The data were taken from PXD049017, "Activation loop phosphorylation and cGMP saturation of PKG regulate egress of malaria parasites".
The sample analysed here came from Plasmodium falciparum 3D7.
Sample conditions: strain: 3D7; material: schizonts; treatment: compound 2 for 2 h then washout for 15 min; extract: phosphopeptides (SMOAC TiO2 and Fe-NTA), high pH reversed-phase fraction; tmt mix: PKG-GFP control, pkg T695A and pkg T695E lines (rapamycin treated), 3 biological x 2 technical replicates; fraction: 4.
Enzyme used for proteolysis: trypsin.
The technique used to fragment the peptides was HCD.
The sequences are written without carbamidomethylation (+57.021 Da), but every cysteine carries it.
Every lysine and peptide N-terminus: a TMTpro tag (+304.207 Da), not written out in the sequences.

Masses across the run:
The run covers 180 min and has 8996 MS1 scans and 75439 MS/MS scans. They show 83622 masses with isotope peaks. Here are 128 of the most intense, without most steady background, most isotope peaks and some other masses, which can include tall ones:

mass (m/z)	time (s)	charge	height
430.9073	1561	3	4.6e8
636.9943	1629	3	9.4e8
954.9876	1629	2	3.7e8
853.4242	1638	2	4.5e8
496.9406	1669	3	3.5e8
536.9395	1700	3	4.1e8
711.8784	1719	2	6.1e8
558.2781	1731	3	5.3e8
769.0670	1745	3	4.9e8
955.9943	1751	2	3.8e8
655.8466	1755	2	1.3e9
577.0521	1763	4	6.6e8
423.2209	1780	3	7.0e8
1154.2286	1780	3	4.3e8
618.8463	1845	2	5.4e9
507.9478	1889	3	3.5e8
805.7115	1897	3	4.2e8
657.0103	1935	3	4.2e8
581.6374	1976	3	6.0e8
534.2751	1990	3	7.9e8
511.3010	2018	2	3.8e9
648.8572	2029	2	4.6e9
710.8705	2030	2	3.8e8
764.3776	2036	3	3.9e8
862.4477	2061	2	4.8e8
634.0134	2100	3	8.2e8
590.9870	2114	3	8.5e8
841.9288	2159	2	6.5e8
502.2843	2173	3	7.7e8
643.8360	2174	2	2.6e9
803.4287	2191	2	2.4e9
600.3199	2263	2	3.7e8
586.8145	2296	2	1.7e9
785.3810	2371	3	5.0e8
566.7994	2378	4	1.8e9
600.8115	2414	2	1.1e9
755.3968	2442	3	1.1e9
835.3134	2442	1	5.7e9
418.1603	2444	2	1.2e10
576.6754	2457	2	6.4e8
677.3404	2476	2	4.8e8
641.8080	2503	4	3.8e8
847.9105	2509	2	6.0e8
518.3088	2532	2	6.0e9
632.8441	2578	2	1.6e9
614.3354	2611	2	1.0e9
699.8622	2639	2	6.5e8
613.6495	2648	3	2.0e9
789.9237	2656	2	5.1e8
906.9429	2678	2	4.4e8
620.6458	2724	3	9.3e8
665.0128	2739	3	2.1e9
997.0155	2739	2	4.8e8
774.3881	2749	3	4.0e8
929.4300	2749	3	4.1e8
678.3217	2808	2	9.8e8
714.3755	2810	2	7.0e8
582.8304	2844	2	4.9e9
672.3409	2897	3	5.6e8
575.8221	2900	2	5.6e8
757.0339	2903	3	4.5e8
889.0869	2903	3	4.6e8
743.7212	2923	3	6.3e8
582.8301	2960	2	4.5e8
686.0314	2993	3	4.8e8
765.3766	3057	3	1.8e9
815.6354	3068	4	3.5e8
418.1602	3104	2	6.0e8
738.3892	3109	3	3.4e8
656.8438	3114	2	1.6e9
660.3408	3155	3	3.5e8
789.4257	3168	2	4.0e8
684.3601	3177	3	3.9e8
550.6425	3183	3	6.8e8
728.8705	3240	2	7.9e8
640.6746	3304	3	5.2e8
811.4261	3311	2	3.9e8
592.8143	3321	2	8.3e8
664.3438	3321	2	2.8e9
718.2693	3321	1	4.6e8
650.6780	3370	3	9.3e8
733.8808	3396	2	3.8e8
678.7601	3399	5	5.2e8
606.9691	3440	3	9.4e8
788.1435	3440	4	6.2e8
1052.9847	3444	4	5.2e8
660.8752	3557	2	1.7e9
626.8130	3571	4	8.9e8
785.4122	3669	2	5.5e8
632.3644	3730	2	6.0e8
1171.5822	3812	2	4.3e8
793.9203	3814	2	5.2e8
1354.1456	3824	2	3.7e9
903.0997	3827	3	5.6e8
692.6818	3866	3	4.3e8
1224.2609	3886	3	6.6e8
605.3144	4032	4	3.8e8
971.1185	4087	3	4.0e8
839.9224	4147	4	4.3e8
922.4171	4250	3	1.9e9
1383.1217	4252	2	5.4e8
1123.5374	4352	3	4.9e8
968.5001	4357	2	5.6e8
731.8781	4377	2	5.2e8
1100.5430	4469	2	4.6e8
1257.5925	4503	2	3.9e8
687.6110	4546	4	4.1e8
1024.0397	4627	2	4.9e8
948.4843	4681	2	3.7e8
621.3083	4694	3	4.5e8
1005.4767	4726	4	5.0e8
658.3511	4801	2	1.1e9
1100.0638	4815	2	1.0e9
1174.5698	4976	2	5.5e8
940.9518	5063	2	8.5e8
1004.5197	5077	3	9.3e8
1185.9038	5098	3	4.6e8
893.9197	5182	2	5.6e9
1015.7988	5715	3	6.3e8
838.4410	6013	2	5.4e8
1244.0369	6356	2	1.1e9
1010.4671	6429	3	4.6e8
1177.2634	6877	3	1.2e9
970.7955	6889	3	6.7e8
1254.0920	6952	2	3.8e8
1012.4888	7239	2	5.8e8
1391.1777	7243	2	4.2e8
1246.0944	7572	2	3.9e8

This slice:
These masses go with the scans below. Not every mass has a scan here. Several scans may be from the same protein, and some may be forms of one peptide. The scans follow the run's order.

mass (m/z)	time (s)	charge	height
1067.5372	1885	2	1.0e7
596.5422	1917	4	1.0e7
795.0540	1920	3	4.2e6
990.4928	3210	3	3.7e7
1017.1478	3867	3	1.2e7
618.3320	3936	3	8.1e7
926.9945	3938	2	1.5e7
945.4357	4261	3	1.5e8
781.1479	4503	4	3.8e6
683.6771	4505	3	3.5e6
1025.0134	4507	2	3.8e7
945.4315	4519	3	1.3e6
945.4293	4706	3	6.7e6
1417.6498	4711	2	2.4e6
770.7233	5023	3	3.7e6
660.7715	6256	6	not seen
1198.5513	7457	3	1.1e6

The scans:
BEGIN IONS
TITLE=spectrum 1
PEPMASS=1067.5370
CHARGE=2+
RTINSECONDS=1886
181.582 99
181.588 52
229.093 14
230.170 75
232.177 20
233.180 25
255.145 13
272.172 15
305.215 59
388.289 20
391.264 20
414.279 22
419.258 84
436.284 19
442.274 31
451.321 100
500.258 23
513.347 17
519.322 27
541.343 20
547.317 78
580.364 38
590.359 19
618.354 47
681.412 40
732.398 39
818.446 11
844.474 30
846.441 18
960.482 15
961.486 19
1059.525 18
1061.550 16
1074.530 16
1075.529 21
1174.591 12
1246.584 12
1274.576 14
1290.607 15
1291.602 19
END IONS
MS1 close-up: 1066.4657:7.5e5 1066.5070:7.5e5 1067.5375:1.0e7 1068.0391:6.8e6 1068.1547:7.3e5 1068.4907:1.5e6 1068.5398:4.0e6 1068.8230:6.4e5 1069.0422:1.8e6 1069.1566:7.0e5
Match: NQANNNNSEYTEK
Chance of being right: 0.99
Not ruled out: nothing close
Peak labels: 451.321 = y1 | 419.258 = b1 | 547.317 = b2 | 305.215 = tag ion | 618.354 = b3 | 681.412 = y3 | 732.398 = b4 | 580.364 = y2 | 844.474 = y4 | 519.322 = a2 | 1075.529 = b7 isotope | 391.264 = a1 | 590.359 = a3 | 1291.602 = b9 isotope | 846.441 = b5 | 1074.530 = b7 | 960.482 = b6 | 1290.607 = b9 | 229.093 = internal NN | 1174.591 = y7 | 818.446 = a5

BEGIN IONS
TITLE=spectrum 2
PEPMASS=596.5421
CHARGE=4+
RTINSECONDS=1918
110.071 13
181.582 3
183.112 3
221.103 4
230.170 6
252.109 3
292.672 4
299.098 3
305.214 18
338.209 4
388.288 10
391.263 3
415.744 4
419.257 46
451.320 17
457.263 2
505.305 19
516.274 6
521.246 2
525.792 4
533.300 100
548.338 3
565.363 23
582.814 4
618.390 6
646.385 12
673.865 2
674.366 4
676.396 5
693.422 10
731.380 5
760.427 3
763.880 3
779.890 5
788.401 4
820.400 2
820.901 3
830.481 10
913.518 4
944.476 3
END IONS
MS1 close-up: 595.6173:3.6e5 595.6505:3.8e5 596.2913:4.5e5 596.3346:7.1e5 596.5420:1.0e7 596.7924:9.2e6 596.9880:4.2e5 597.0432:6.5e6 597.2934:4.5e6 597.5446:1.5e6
Match: NNLNDS[+79.9663]LNHM[+15.9949]HQNK
Chance of being right: 0.99
Not ruled out: nothing close
Peak labels: 533.300 = b2 | 419.257 = b1 | 565.363 = y2 | 505.305 = a2 | 305.214 = tag ion | 451.320 = y1 | 110.071 = immonium H | 646.385 = b3 | 693.422 = y3 | 830.481 = y4 | 618.390 = a3 | 516.274 = b2-NH3 | 676.396 = y3-NH3 | 913.518 = y5-CH4SO | 415.744 = y4^2+ | 760.427 = b4 | 391.263 = a1 | 252.109 = internal NH | 944.476 = b6-H3PO4 | 548.338 = y2-NH3 | 820.901 = y11-H3PO4^2+ isotope | 820.400 = y11-H3PO4^2+

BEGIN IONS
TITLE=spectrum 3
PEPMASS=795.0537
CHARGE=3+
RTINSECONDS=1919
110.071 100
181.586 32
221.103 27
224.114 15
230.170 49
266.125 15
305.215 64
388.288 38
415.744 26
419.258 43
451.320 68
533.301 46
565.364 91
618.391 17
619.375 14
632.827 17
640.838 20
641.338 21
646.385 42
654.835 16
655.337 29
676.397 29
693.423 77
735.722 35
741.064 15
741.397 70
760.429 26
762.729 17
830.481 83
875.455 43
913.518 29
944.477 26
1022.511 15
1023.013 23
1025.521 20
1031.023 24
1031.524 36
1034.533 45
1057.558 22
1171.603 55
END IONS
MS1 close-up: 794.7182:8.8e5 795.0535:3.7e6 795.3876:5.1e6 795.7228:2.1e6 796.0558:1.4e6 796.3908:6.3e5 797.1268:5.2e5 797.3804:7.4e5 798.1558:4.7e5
Same neutral mass as scan 2, in a different charge state and at about the same time. Shared peaks include that scan's b2, b3, b4, y1, y2, y3, y4 and y4^2+.
Match: NNLNDS[+79.9663]LNHM[+15.9949]HQNK
Chance of being right: 0.99
Not ruled out: nothing close
Peak labels: 110.071 = immonium H | 565.364 = y2 | 830.481 = y4 | 693.423 = y3 | 451.320 = y1 | 305.215 = tag ion | 1171.603 = b8-H3PO4 | 533.301 = b2 | 419.258 = b1 | 875.455 = b5 | 646.385 = b3 | 913.518 = y5-CH4SO | 676.397 = y3-NH3 | 944.477 = b6-H3PO4 | 415.744 = y4^2+ | 760.429 = b4 | 1057.558 = b7-H3PO4 | 618.391 = a3 | 654.835 = b9-H3PO4^2+ | 266.125 = internal HQ

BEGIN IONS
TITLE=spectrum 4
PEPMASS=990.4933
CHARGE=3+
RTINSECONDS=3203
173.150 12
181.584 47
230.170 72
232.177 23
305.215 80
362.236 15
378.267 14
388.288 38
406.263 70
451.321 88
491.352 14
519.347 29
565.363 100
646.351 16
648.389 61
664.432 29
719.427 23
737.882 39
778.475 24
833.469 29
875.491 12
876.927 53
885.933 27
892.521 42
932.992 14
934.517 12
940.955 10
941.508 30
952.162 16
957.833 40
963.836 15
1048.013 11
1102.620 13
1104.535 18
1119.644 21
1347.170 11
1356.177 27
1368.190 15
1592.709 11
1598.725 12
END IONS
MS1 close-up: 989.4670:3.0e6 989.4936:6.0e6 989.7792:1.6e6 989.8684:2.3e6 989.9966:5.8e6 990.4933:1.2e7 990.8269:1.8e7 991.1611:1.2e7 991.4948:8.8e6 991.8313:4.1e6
Match: TIEANTSNRNS[+79.9663]YDQVNNVNK
Chance of being right: 0.95
Not ruled out: nothing close
Peak labels: 565.363 = y2 | 451.321 = y1 | 305.215 = tag ion | 406.263 = b1 | 648.389 = b3 | 876.927 = b13-H3PO4^2+ | 892.521 = y5 | 957.833 = precursor-H3PO4^3+ | 737.882 = b11-H3PO4^2+ | 664.432 = y3 | 519.347 = b2 | 833.469 = b5 | 778.475 = y4 | 719.427 = b4 | 1119.644 = y7 | 1104.535 = b17-H3PO4^2+ | 646.351 = b9^2+ | 378.267 = a1 | 491.352 = a2 | 1102.620 = y7-NH3 | 934.517 = b6 | 875.491 = y5-NH3 | 940.955 = b14-H3PO4^2+

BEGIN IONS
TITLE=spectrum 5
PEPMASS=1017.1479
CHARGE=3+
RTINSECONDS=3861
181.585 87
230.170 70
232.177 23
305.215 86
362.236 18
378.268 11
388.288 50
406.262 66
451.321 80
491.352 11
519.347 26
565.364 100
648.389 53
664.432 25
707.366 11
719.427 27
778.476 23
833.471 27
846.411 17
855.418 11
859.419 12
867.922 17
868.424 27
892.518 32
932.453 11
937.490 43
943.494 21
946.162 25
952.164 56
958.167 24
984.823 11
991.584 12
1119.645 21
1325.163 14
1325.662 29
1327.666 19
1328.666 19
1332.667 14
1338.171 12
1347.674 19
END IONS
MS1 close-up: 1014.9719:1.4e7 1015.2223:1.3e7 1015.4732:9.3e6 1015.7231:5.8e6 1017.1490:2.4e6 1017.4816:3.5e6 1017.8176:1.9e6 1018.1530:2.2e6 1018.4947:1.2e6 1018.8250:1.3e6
Match: TIEANTS[+79.9663]NRNS[+79.9663]YDQVNNVNK
Chance of being right: 0.30
Not ruled out: TIEANT[+79.9663]S[+79.9663]NRNSYDQVNNVNK, 0.25; TIEANT[+79.9663]SNRNS[+79.9663]YDQVNNVNK, 0.20; TIEANTS[+79.9663]NRNSY[+79.9663]DQVNNVNK, 0.10; anything else, 0.15
These differ only in where the modification sits.
Peak labels (best match): 565.364 = y2 | 305.215 = tag ion | 451.321 = y1 | 406.262 = b1 | 648.389 = b3 | 892.518 = y5 | 833.471 = b5 | 719.427 = b4 | 519.347 = b2 | 664.432 = y3 | 778.476 = y4 | 1119.645 = y7 | 991.584 = y6 | 378.268 = a1 | 491.352 = a2

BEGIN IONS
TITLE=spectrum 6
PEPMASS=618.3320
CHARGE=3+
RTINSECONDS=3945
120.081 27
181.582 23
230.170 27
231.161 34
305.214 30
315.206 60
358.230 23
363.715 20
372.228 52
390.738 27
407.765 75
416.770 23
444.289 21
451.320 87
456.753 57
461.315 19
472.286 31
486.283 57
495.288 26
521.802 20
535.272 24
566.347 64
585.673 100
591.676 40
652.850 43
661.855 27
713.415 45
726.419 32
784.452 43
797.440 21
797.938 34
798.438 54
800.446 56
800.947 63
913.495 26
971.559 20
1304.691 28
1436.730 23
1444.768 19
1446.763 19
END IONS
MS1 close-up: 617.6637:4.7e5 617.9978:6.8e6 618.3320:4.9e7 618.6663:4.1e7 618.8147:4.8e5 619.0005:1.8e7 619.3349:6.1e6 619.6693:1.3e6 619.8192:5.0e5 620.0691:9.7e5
Match: RVS[+79.9663]NVEAFDK
Chance of being right: 0.99
Not ruled out: nothing close
Peak labels: 585.673 = precursor-H3PO4^3+ | 451.320 = y1 | 566.347 = y2 | 315.206 = b3-H3PO4^2+ | 486.283 = b6-H3PO4^2+ | 372.228 = b4-H3PO4^2+ | 713.415 = y3 | 784.452 = y4 | 652.850 = b9-H3PO4^2+ | 231.161 = b1^2+ | 305.214 = tag ion | 1304.691 = b9-H3PO4 | 120.081 = immonium F | 913.495 = y5 | 535.272 = b6^2+ | 971.559 = b6-H3PO4 | 521.802 = b7-H3PO4^2+ | 461.315 = b1

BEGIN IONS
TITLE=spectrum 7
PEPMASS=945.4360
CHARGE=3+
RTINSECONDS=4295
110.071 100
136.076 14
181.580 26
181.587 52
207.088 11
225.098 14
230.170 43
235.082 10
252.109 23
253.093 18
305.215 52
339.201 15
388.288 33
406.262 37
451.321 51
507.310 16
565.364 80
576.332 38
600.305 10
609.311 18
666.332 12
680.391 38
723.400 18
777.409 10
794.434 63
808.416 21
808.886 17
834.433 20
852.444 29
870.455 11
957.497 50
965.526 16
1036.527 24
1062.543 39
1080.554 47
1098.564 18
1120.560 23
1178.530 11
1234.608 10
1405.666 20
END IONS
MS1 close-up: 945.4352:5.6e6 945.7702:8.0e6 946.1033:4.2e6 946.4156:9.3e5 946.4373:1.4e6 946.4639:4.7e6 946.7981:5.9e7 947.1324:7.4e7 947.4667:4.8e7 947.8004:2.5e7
Match: TTS[+79.9663]FELDHNGNNYYNDNK
Chance of being right: 0.98
Not ruled out: nothing close
Peak labels: 110.071 = immonium H | 565.364 = y2 | 794.434 = y4 | 305.215 = tag ion | 451.321 = y1 | 957.497 = y5 | 1080.554 = b7-H3PO4 | 680.391 = y3 | 576.332 = b3-H3PO4 | 406.262 = b1 | 852.444 = b5-H3PO4 | 252.109 = internal HN | 1120.560 = y6 | 1405.666 = y9 | 723.400 = b4-H3PO4 | 253.093 = internal DH | 609.311 = b8-H3PO4^2+ | 808.886 = b12-H3PO4^2+ | 965.526 = b6-H3PO4 | 507.310 = b2 | 225.098 = internal DH-CO | 136.076 = immonium Y | 666.332 = b9-H3PO4^2+ | 1178.530 = b7 | 777.409 = y4-NH3 | 1234.608 = y7

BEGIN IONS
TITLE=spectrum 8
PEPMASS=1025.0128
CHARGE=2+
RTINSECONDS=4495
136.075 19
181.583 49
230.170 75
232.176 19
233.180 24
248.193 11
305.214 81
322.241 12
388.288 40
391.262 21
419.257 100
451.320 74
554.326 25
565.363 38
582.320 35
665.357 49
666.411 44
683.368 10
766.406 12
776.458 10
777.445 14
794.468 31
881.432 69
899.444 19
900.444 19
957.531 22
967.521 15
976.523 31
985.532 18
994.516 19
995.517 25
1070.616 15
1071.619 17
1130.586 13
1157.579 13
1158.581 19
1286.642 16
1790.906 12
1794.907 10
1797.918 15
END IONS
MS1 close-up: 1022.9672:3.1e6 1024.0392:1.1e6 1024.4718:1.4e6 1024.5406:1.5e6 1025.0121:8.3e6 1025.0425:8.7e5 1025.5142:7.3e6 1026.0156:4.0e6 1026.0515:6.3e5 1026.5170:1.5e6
Match: NYTT[+79.9663]DLYQTNK
Chance of being right: 0.90
Not ruled out: NYT[+79.9663]TDLYQTNK, 0.05
These differ only in where the modification sits.
Peak labels (best match): 419.257 = b1 | 305.214 = tag ion | 451.320 = y1 | 881.432 = b5-H3PO4 | 665.357 = b3-H2O | 666.411 = y3 | 565.363 = y2 | 582.320 = b2 | 794.468 = y4 | 554.326 = a2 | 957.531 = y5 | 391.262 = a1 | 136.075 = immonium Y | 994.516 = b6-H3PO4 | 1071.619 = y6 isotope | 1070.616 = y6 | 777.445 = y4-NH3 | 1157.579 = b7-H3PO4 | 766.406 = b4-H3PO4 | 683.368 = b3 | 776.458 = y4-H2O

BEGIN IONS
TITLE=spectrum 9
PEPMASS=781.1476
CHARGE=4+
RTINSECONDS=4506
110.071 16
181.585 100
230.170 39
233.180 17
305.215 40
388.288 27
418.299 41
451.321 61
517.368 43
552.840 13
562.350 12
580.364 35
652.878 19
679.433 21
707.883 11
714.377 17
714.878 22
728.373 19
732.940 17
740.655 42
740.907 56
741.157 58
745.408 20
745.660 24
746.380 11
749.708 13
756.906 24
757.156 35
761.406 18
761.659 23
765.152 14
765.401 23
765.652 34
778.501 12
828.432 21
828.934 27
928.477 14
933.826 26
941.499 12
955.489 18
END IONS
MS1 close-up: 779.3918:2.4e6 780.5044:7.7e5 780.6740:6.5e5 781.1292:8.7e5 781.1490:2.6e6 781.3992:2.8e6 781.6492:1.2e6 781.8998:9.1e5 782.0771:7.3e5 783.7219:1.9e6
Match: IVPENSRM[+15.9949]EDLDAETRS[+79.9663]VVEK
Chance of being right: 0.70
Not ruled out: IVPENSRM[+15.9949]EDLDAET[+79.9663]RSVVEK, 0.20
These differ only in where the modification sits.
Peak labels (best match): 451.321 = y1 | 517.368 = b2 | 418.299 = b1 | 305.215 = tag ion | 580.364 = y2 | 765.652 = precursor-CH4SO^4+ 2nd isotope | 765.401 = precursor-CH4SO^4+ isotope | 679.433 = y3 | 652.878 = y9-H3PO4^2+ | 765.152 = precursor-CH4SO^4+ | 928.477 = y5-NH3 | 552.840 = y7-H3PO4^2+ | 778.501 = y4 | 562.350 = y2-H2O | 746.380 = b10^2+

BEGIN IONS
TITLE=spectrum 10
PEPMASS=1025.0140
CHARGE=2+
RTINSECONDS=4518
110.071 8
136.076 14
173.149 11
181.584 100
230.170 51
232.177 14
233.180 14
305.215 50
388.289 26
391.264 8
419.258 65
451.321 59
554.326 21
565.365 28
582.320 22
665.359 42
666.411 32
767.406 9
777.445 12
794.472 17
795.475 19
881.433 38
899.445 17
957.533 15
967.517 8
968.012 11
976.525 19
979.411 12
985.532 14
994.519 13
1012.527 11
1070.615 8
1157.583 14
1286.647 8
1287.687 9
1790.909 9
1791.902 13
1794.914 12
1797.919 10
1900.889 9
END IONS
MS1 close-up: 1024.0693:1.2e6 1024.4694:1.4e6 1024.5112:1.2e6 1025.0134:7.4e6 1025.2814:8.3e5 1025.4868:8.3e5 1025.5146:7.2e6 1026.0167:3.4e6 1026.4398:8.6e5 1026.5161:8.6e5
The same precursor as scan 8 and at about the same time. A modification may sit on another residue here, which would move the fragments between the two sites. Shared peaks include scan 8's b1, b2, y1, y2, y3, y4, y5 and y6.
Match: NYT[+79.9663]TDLYQTNK
Chance of being right: 0.90
Not ruled out: NYTT[+79.9663]DLYQTNK, 0.10
These differ only in where the modification sits.
Peak labels (best match): 419.258 = b1 | 451.321 = y1 | 305.215 = tag ion | 665.359 = b3-H3PO4 | 881.433 = b5-H3PO4 | 666.411 = y3 | 565.365 = y2 | 582.320 = b2 | 554.326 = a2 | 794.472 = y4 | 957.533 = y5 | 1157.583 = b7-H3PO4 | 136.076 = immonium Y | 994.519 = b6-H3PO4 | 777.445 = y4-NH3 | 979.411 = b5 | 1070.615 = y6 | 391.264 = a1

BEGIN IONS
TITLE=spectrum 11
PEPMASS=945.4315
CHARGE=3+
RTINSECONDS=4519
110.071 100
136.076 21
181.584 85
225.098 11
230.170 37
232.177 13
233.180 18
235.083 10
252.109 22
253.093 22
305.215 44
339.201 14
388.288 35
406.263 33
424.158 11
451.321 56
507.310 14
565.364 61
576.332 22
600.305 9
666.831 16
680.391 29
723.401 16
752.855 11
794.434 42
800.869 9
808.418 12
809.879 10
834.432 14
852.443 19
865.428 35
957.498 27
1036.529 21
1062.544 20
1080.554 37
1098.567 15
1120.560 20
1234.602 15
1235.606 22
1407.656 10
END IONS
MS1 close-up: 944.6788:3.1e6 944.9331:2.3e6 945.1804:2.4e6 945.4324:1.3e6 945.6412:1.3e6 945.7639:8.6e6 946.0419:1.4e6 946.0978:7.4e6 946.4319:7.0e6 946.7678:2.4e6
Same precursor as scan 7, but 4 min later. Shared peaks include scan 7's b2, y1, y2, y3, y4, y5, y6 and y7.
Match: TTS[+79.9663]FELDHNGNNYYNDNK
Chance of being right: 0.98
Not ruled out: nothing close
Peak labels: 110.071 = immonium H | 565.364 = y2 | 451.321 = y1 | 305.215 = tag ion | 794.434 = y4 | 1080.554 = b7-H3PO4 | 406.263 = b1 | 680.391 = y3 | 957.498 = y5 | 1235.606 = y7 isotope | 253.093 = internal DH | 576.332 = b3-H3PO4 | 252.109 = internal HN | 136.076 = immonium Y | 1120.560 = y6 | 852.443 = b5-H3PO4 | 723.401 = b4-H3PO4 | 1234.602 = y7 | 507.310 = b2 | 424.158 = internal DHNG | 225.098 = internal DH-CO

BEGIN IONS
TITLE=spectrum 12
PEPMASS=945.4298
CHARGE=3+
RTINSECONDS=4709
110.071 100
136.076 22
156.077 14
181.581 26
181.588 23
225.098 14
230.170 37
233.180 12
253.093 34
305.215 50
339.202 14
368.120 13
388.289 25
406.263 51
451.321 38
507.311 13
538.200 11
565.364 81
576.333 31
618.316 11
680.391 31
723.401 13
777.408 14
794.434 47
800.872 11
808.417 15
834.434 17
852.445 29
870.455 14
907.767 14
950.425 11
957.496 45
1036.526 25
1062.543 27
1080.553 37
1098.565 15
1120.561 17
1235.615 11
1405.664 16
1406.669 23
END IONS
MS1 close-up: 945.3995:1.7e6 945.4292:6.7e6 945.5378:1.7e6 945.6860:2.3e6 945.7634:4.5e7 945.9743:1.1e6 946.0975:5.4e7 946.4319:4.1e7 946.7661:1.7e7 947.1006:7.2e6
Same precursor as scan 11, but 3 min later. Shared peaks include scan 11's b1, b2, y1, y2, y3, y4, y5 and y6.
Match: TTS[+79.9663]FELDHNGNNYYNDNK
Chance of being right: 0.98
Not ruled out: nothing close
Peak labels: 110.071 = immonium H | 565.364 = y2 | 406.263 = b1 | 305.215 = tag ion | 794.434 = y4 | 957.496 = y5 | 451.321 = y1 | 1080.553 = b7-H3PO4 | 253.093 = internal DH | 680.391 = y3 | 576.333 = b3-H3PO4 | 852.445 = b5-H3PO4 | 1406.669 = y9 isotope | 136.076 = immonium Y | 1120.561 = y6 | 1405.664 = y9 | 225.098 = internal DH-CO | 777.408 = y4-NH3 | 507.311 = b2 | 723.401 = b4-H3PO4 | 950.425 = b5

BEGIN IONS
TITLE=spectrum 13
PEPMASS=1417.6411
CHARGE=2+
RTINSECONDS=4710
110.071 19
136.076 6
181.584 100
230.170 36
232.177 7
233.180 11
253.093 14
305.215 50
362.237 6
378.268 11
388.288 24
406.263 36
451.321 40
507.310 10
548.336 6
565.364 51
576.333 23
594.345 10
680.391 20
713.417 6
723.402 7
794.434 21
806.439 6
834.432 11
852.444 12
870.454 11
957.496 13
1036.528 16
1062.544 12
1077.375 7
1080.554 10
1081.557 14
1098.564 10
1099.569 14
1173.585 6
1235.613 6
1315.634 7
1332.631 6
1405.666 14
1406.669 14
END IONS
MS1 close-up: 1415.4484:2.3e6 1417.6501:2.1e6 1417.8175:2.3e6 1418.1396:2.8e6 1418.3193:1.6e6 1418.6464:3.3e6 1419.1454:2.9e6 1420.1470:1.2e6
Same neutral mass as scan 12, in a different charge state and at about the same time. A modification may sit on another residue here, which would move the fragments between the two sites. The peaks in common include that scan's b1, b2, y1, y2, y3, y4 and y5.
Match: TTSFELDHNGNNY[+79.9663]YNDNK
Chance of being right: 0.80
Not ruled out: TTS[+79.9663]FELDHNGNNYYNDNK, 0.20
These differ only in where the modification sits.
Peak labels (best match): 565.364 = y2 | 305.215 = tag ion | 451.321 = y1 | 406.263 = b1 | 576.333 = b3-H2O | 794.434 = y4 | 680.391 = y3 | 110.071 = immonium H | 253.093 = internal DH | 1099.569 = b7 isotope | 957.496 = y5 | 852.444 = b5-H2O | 870.454 = b5 | 378.268 = a1 | 507.310 = b2 | 1080.554 = b7-H2O | 1098.564 = b7 | 594.345 = b3 | 723.402 = b4-H2O | 1332.631 = b9-NH3 | 1235.613 = b8 | 136.076 = immonium Y | 548.336 = y2-NH3

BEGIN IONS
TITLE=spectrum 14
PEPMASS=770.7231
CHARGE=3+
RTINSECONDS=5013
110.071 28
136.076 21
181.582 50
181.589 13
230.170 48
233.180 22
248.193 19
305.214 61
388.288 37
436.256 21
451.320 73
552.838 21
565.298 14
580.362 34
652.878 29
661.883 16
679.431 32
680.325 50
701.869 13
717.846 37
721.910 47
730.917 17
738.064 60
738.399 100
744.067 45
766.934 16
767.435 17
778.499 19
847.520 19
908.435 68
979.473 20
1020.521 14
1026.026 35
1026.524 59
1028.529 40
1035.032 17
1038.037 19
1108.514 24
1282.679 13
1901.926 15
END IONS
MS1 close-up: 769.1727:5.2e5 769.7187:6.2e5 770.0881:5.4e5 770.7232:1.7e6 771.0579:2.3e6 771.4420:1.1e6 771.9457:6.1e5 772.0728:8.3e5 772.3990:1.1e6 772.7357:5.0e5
Match: MEDLDAETRS[+79.9663]VVEK
Chance of being right: 0.98
Not ruled out: nothing close
Peak labels: 738.399 = precursor-H3PO4^3+ isotope | 451.320 = y1 | 908.435 = b5 | 305.214 = tag ion | 738.064 = precursor-H3PO4^3+ | 680.325 = b3 | 717.846 = b10-H3PO4^2+ | 580.362 = y2 | 679.431 = y3 | 652.878 = y9-H3PO4^2+ | 1108.514 = b7 | 552.838 = y7-H3PO4^2+ | 436.256 = b1 | 979.473 = b6 | 778.499 = y4 | 847.520 = y5-H3PO4 | 767.435 = y11-H3PO4^2+ isotope | 766.934 = y11-H3PO4^2+ | 565.298 = b2 | 701.869 = y9^2+

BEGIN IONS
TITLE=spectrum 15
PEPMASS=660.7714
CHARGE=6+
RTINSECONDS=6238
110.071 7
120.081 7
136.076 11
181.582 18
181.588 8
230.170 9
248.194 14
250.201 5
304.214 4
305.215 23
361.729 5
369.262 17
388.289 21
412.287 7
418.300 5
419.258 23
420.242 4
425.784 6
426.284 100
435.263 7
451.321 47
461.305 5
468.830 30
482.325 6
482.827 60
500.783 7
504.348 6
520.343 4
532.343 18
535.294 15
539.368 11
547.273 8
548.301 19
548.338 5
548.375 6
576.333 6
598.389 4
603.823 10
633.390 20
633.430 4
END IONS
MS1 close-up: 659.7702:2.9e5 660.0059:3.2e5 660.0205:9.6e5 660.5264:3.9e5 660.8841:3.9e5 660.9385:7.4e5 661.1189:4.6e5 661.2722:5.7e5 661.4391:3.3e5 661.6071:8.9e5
Match: none found

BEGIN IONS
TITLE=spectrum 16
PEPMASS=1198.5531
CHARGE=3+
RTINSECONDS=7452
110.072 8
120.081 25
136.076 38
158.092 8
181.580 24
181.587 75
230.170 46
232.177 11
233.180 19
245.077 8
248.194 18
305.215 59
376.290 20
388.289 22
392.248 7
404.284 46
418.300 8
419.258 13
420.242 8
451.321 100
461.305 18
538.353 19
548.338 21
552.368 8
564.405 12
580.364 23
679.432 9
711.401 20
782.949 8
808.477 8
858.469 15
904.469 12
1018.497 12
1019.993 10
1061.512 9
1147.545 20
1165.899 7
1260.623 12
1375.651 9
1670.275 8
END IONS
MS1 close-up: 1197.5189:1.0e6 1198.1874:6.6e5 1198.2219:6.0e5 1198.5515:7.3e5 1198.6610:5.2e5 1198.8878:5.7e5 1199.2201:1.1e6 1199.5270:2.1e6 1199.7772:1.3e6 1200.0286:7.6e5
Match: VGSYFCEIDT[+79.9663]DDDIIERDEEEVEK
Chance of being right: 0.99
Not ruled out: nothing close
Peak labels: 451.321 = y1 | 305.215 = tag ion | 404.284 = b1 | 136.076 = immonium Y | 120.081 = immonium F | 580.364 = y2 | 548.338 = b3 | 376.290 = a1 | 711.401 = b4 | 1147.545 = b7 | 461.305 = b2 | 858.469 = b5 | 1260.623 = b8 | 904.469 = y12^2+ | 1018.497 = b6 | 1375.651 = b9 | 679.432 = y3 | 245.077 = internal DE | 808.477 = y4 | 1165.899 = precursor-H3PO4^3+

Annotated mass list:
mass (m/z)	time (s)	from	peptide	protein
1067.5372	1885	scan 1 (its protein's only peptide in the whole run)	NQANNNNSEYTEK	RRM domain-containing protein (A0A5K1K8R1) (rests on one peptide)
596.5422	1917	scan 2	NNLNDS[+79.9663]LNHM[+15.9949]HQNK	Nuclear migration protein nudC (Q8IDW4)
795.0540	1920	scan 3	NNLNDS[+79.9663]LNHM[+15.9949]HQNK	Nuclear migration protein nudC (Q8IDW4)
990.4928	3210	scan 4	TIEANTSNRNS[+79.9663]YDQVNNVNK	Nuclear migration protein nudC (Q8IDW4)
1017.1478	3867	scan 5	TIEANTS[+79.9663]NRNS[+79.9663]YDQVNNVNK (site uncertain)	Nuclear migration protein nudC (Q8IDW4)
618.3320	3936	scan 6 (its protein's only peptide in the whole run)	RVS[+79.9663]NVEAFDK	MyoA (rests on one peptide)
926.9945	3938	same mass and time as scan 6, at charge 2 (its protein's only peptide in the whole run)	RVS[+79.9663]NVEAFDK	MyoA (rests on one peptide)
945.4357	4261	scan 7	TTS[+79.9663]FELDHNGNNYYNDNK	Uncharacterized protein (Q8IBV5)
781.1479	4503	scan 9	IVPENSRM[+15.9949]EDLDAETRS[+79.9663]VVEK (site uncertain)	Nuclear migration protein nudC (Q8IDW4)
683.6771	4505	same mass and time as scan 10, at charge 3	NYT[+79.9663]TDLYQTNK (site uncertain)	Uncharacterized protein (Q8IBV5)
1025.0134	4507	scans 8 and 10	NYTT[+79.9663]DLYQTNK (site uncertain)	Uncharacterized protein (Q8IBV5)
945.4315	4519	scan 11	TTS[+79.9663]FELDHNGNNYYNDNK	Uncharacterized protein (Q8IBV5)
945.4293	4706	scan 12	TTS[+79.9663]FELDHNGNNYYNDNK	Uncharacterized protein (Q8IBV5)
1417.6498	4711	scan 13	TTSFELDHNGNNY[+79.9663]YNDNK (site uncertain)	Uncharacterized protein (Q8IBV5)
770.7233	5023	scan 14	MEDLDAETRS[+79.9663]VVEK	Nuclear migration protein nudC (Q8IDW4)
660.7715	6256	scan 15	not assigned	-
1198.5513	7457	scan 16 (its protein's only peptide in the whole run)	VGSYFCEIDT[+79.9663]DDDIIERDEEEVEK	Dihydrolipoamide acetyltransferase component of pyruvate dehydrogenase complex (O97227) (rests on one peptide)

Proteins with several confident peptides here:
- Scans 2, 3, 4, 5, 9 and 14: 4 peptides of Nuclear migration protein nudC (PF3D7_1336800, Q8IDW4). These scans cover residues 120-139, 172-185 and 310-330 of its 386 residues.
- Scans 7, 8, 10, 11, 12 and 13: 2 peptides of Uncharacterized protein (PF3D7_0714200, Q8IBV5). These scans cover residues 1084-1101 and 1324-1334 of its 1361 residues.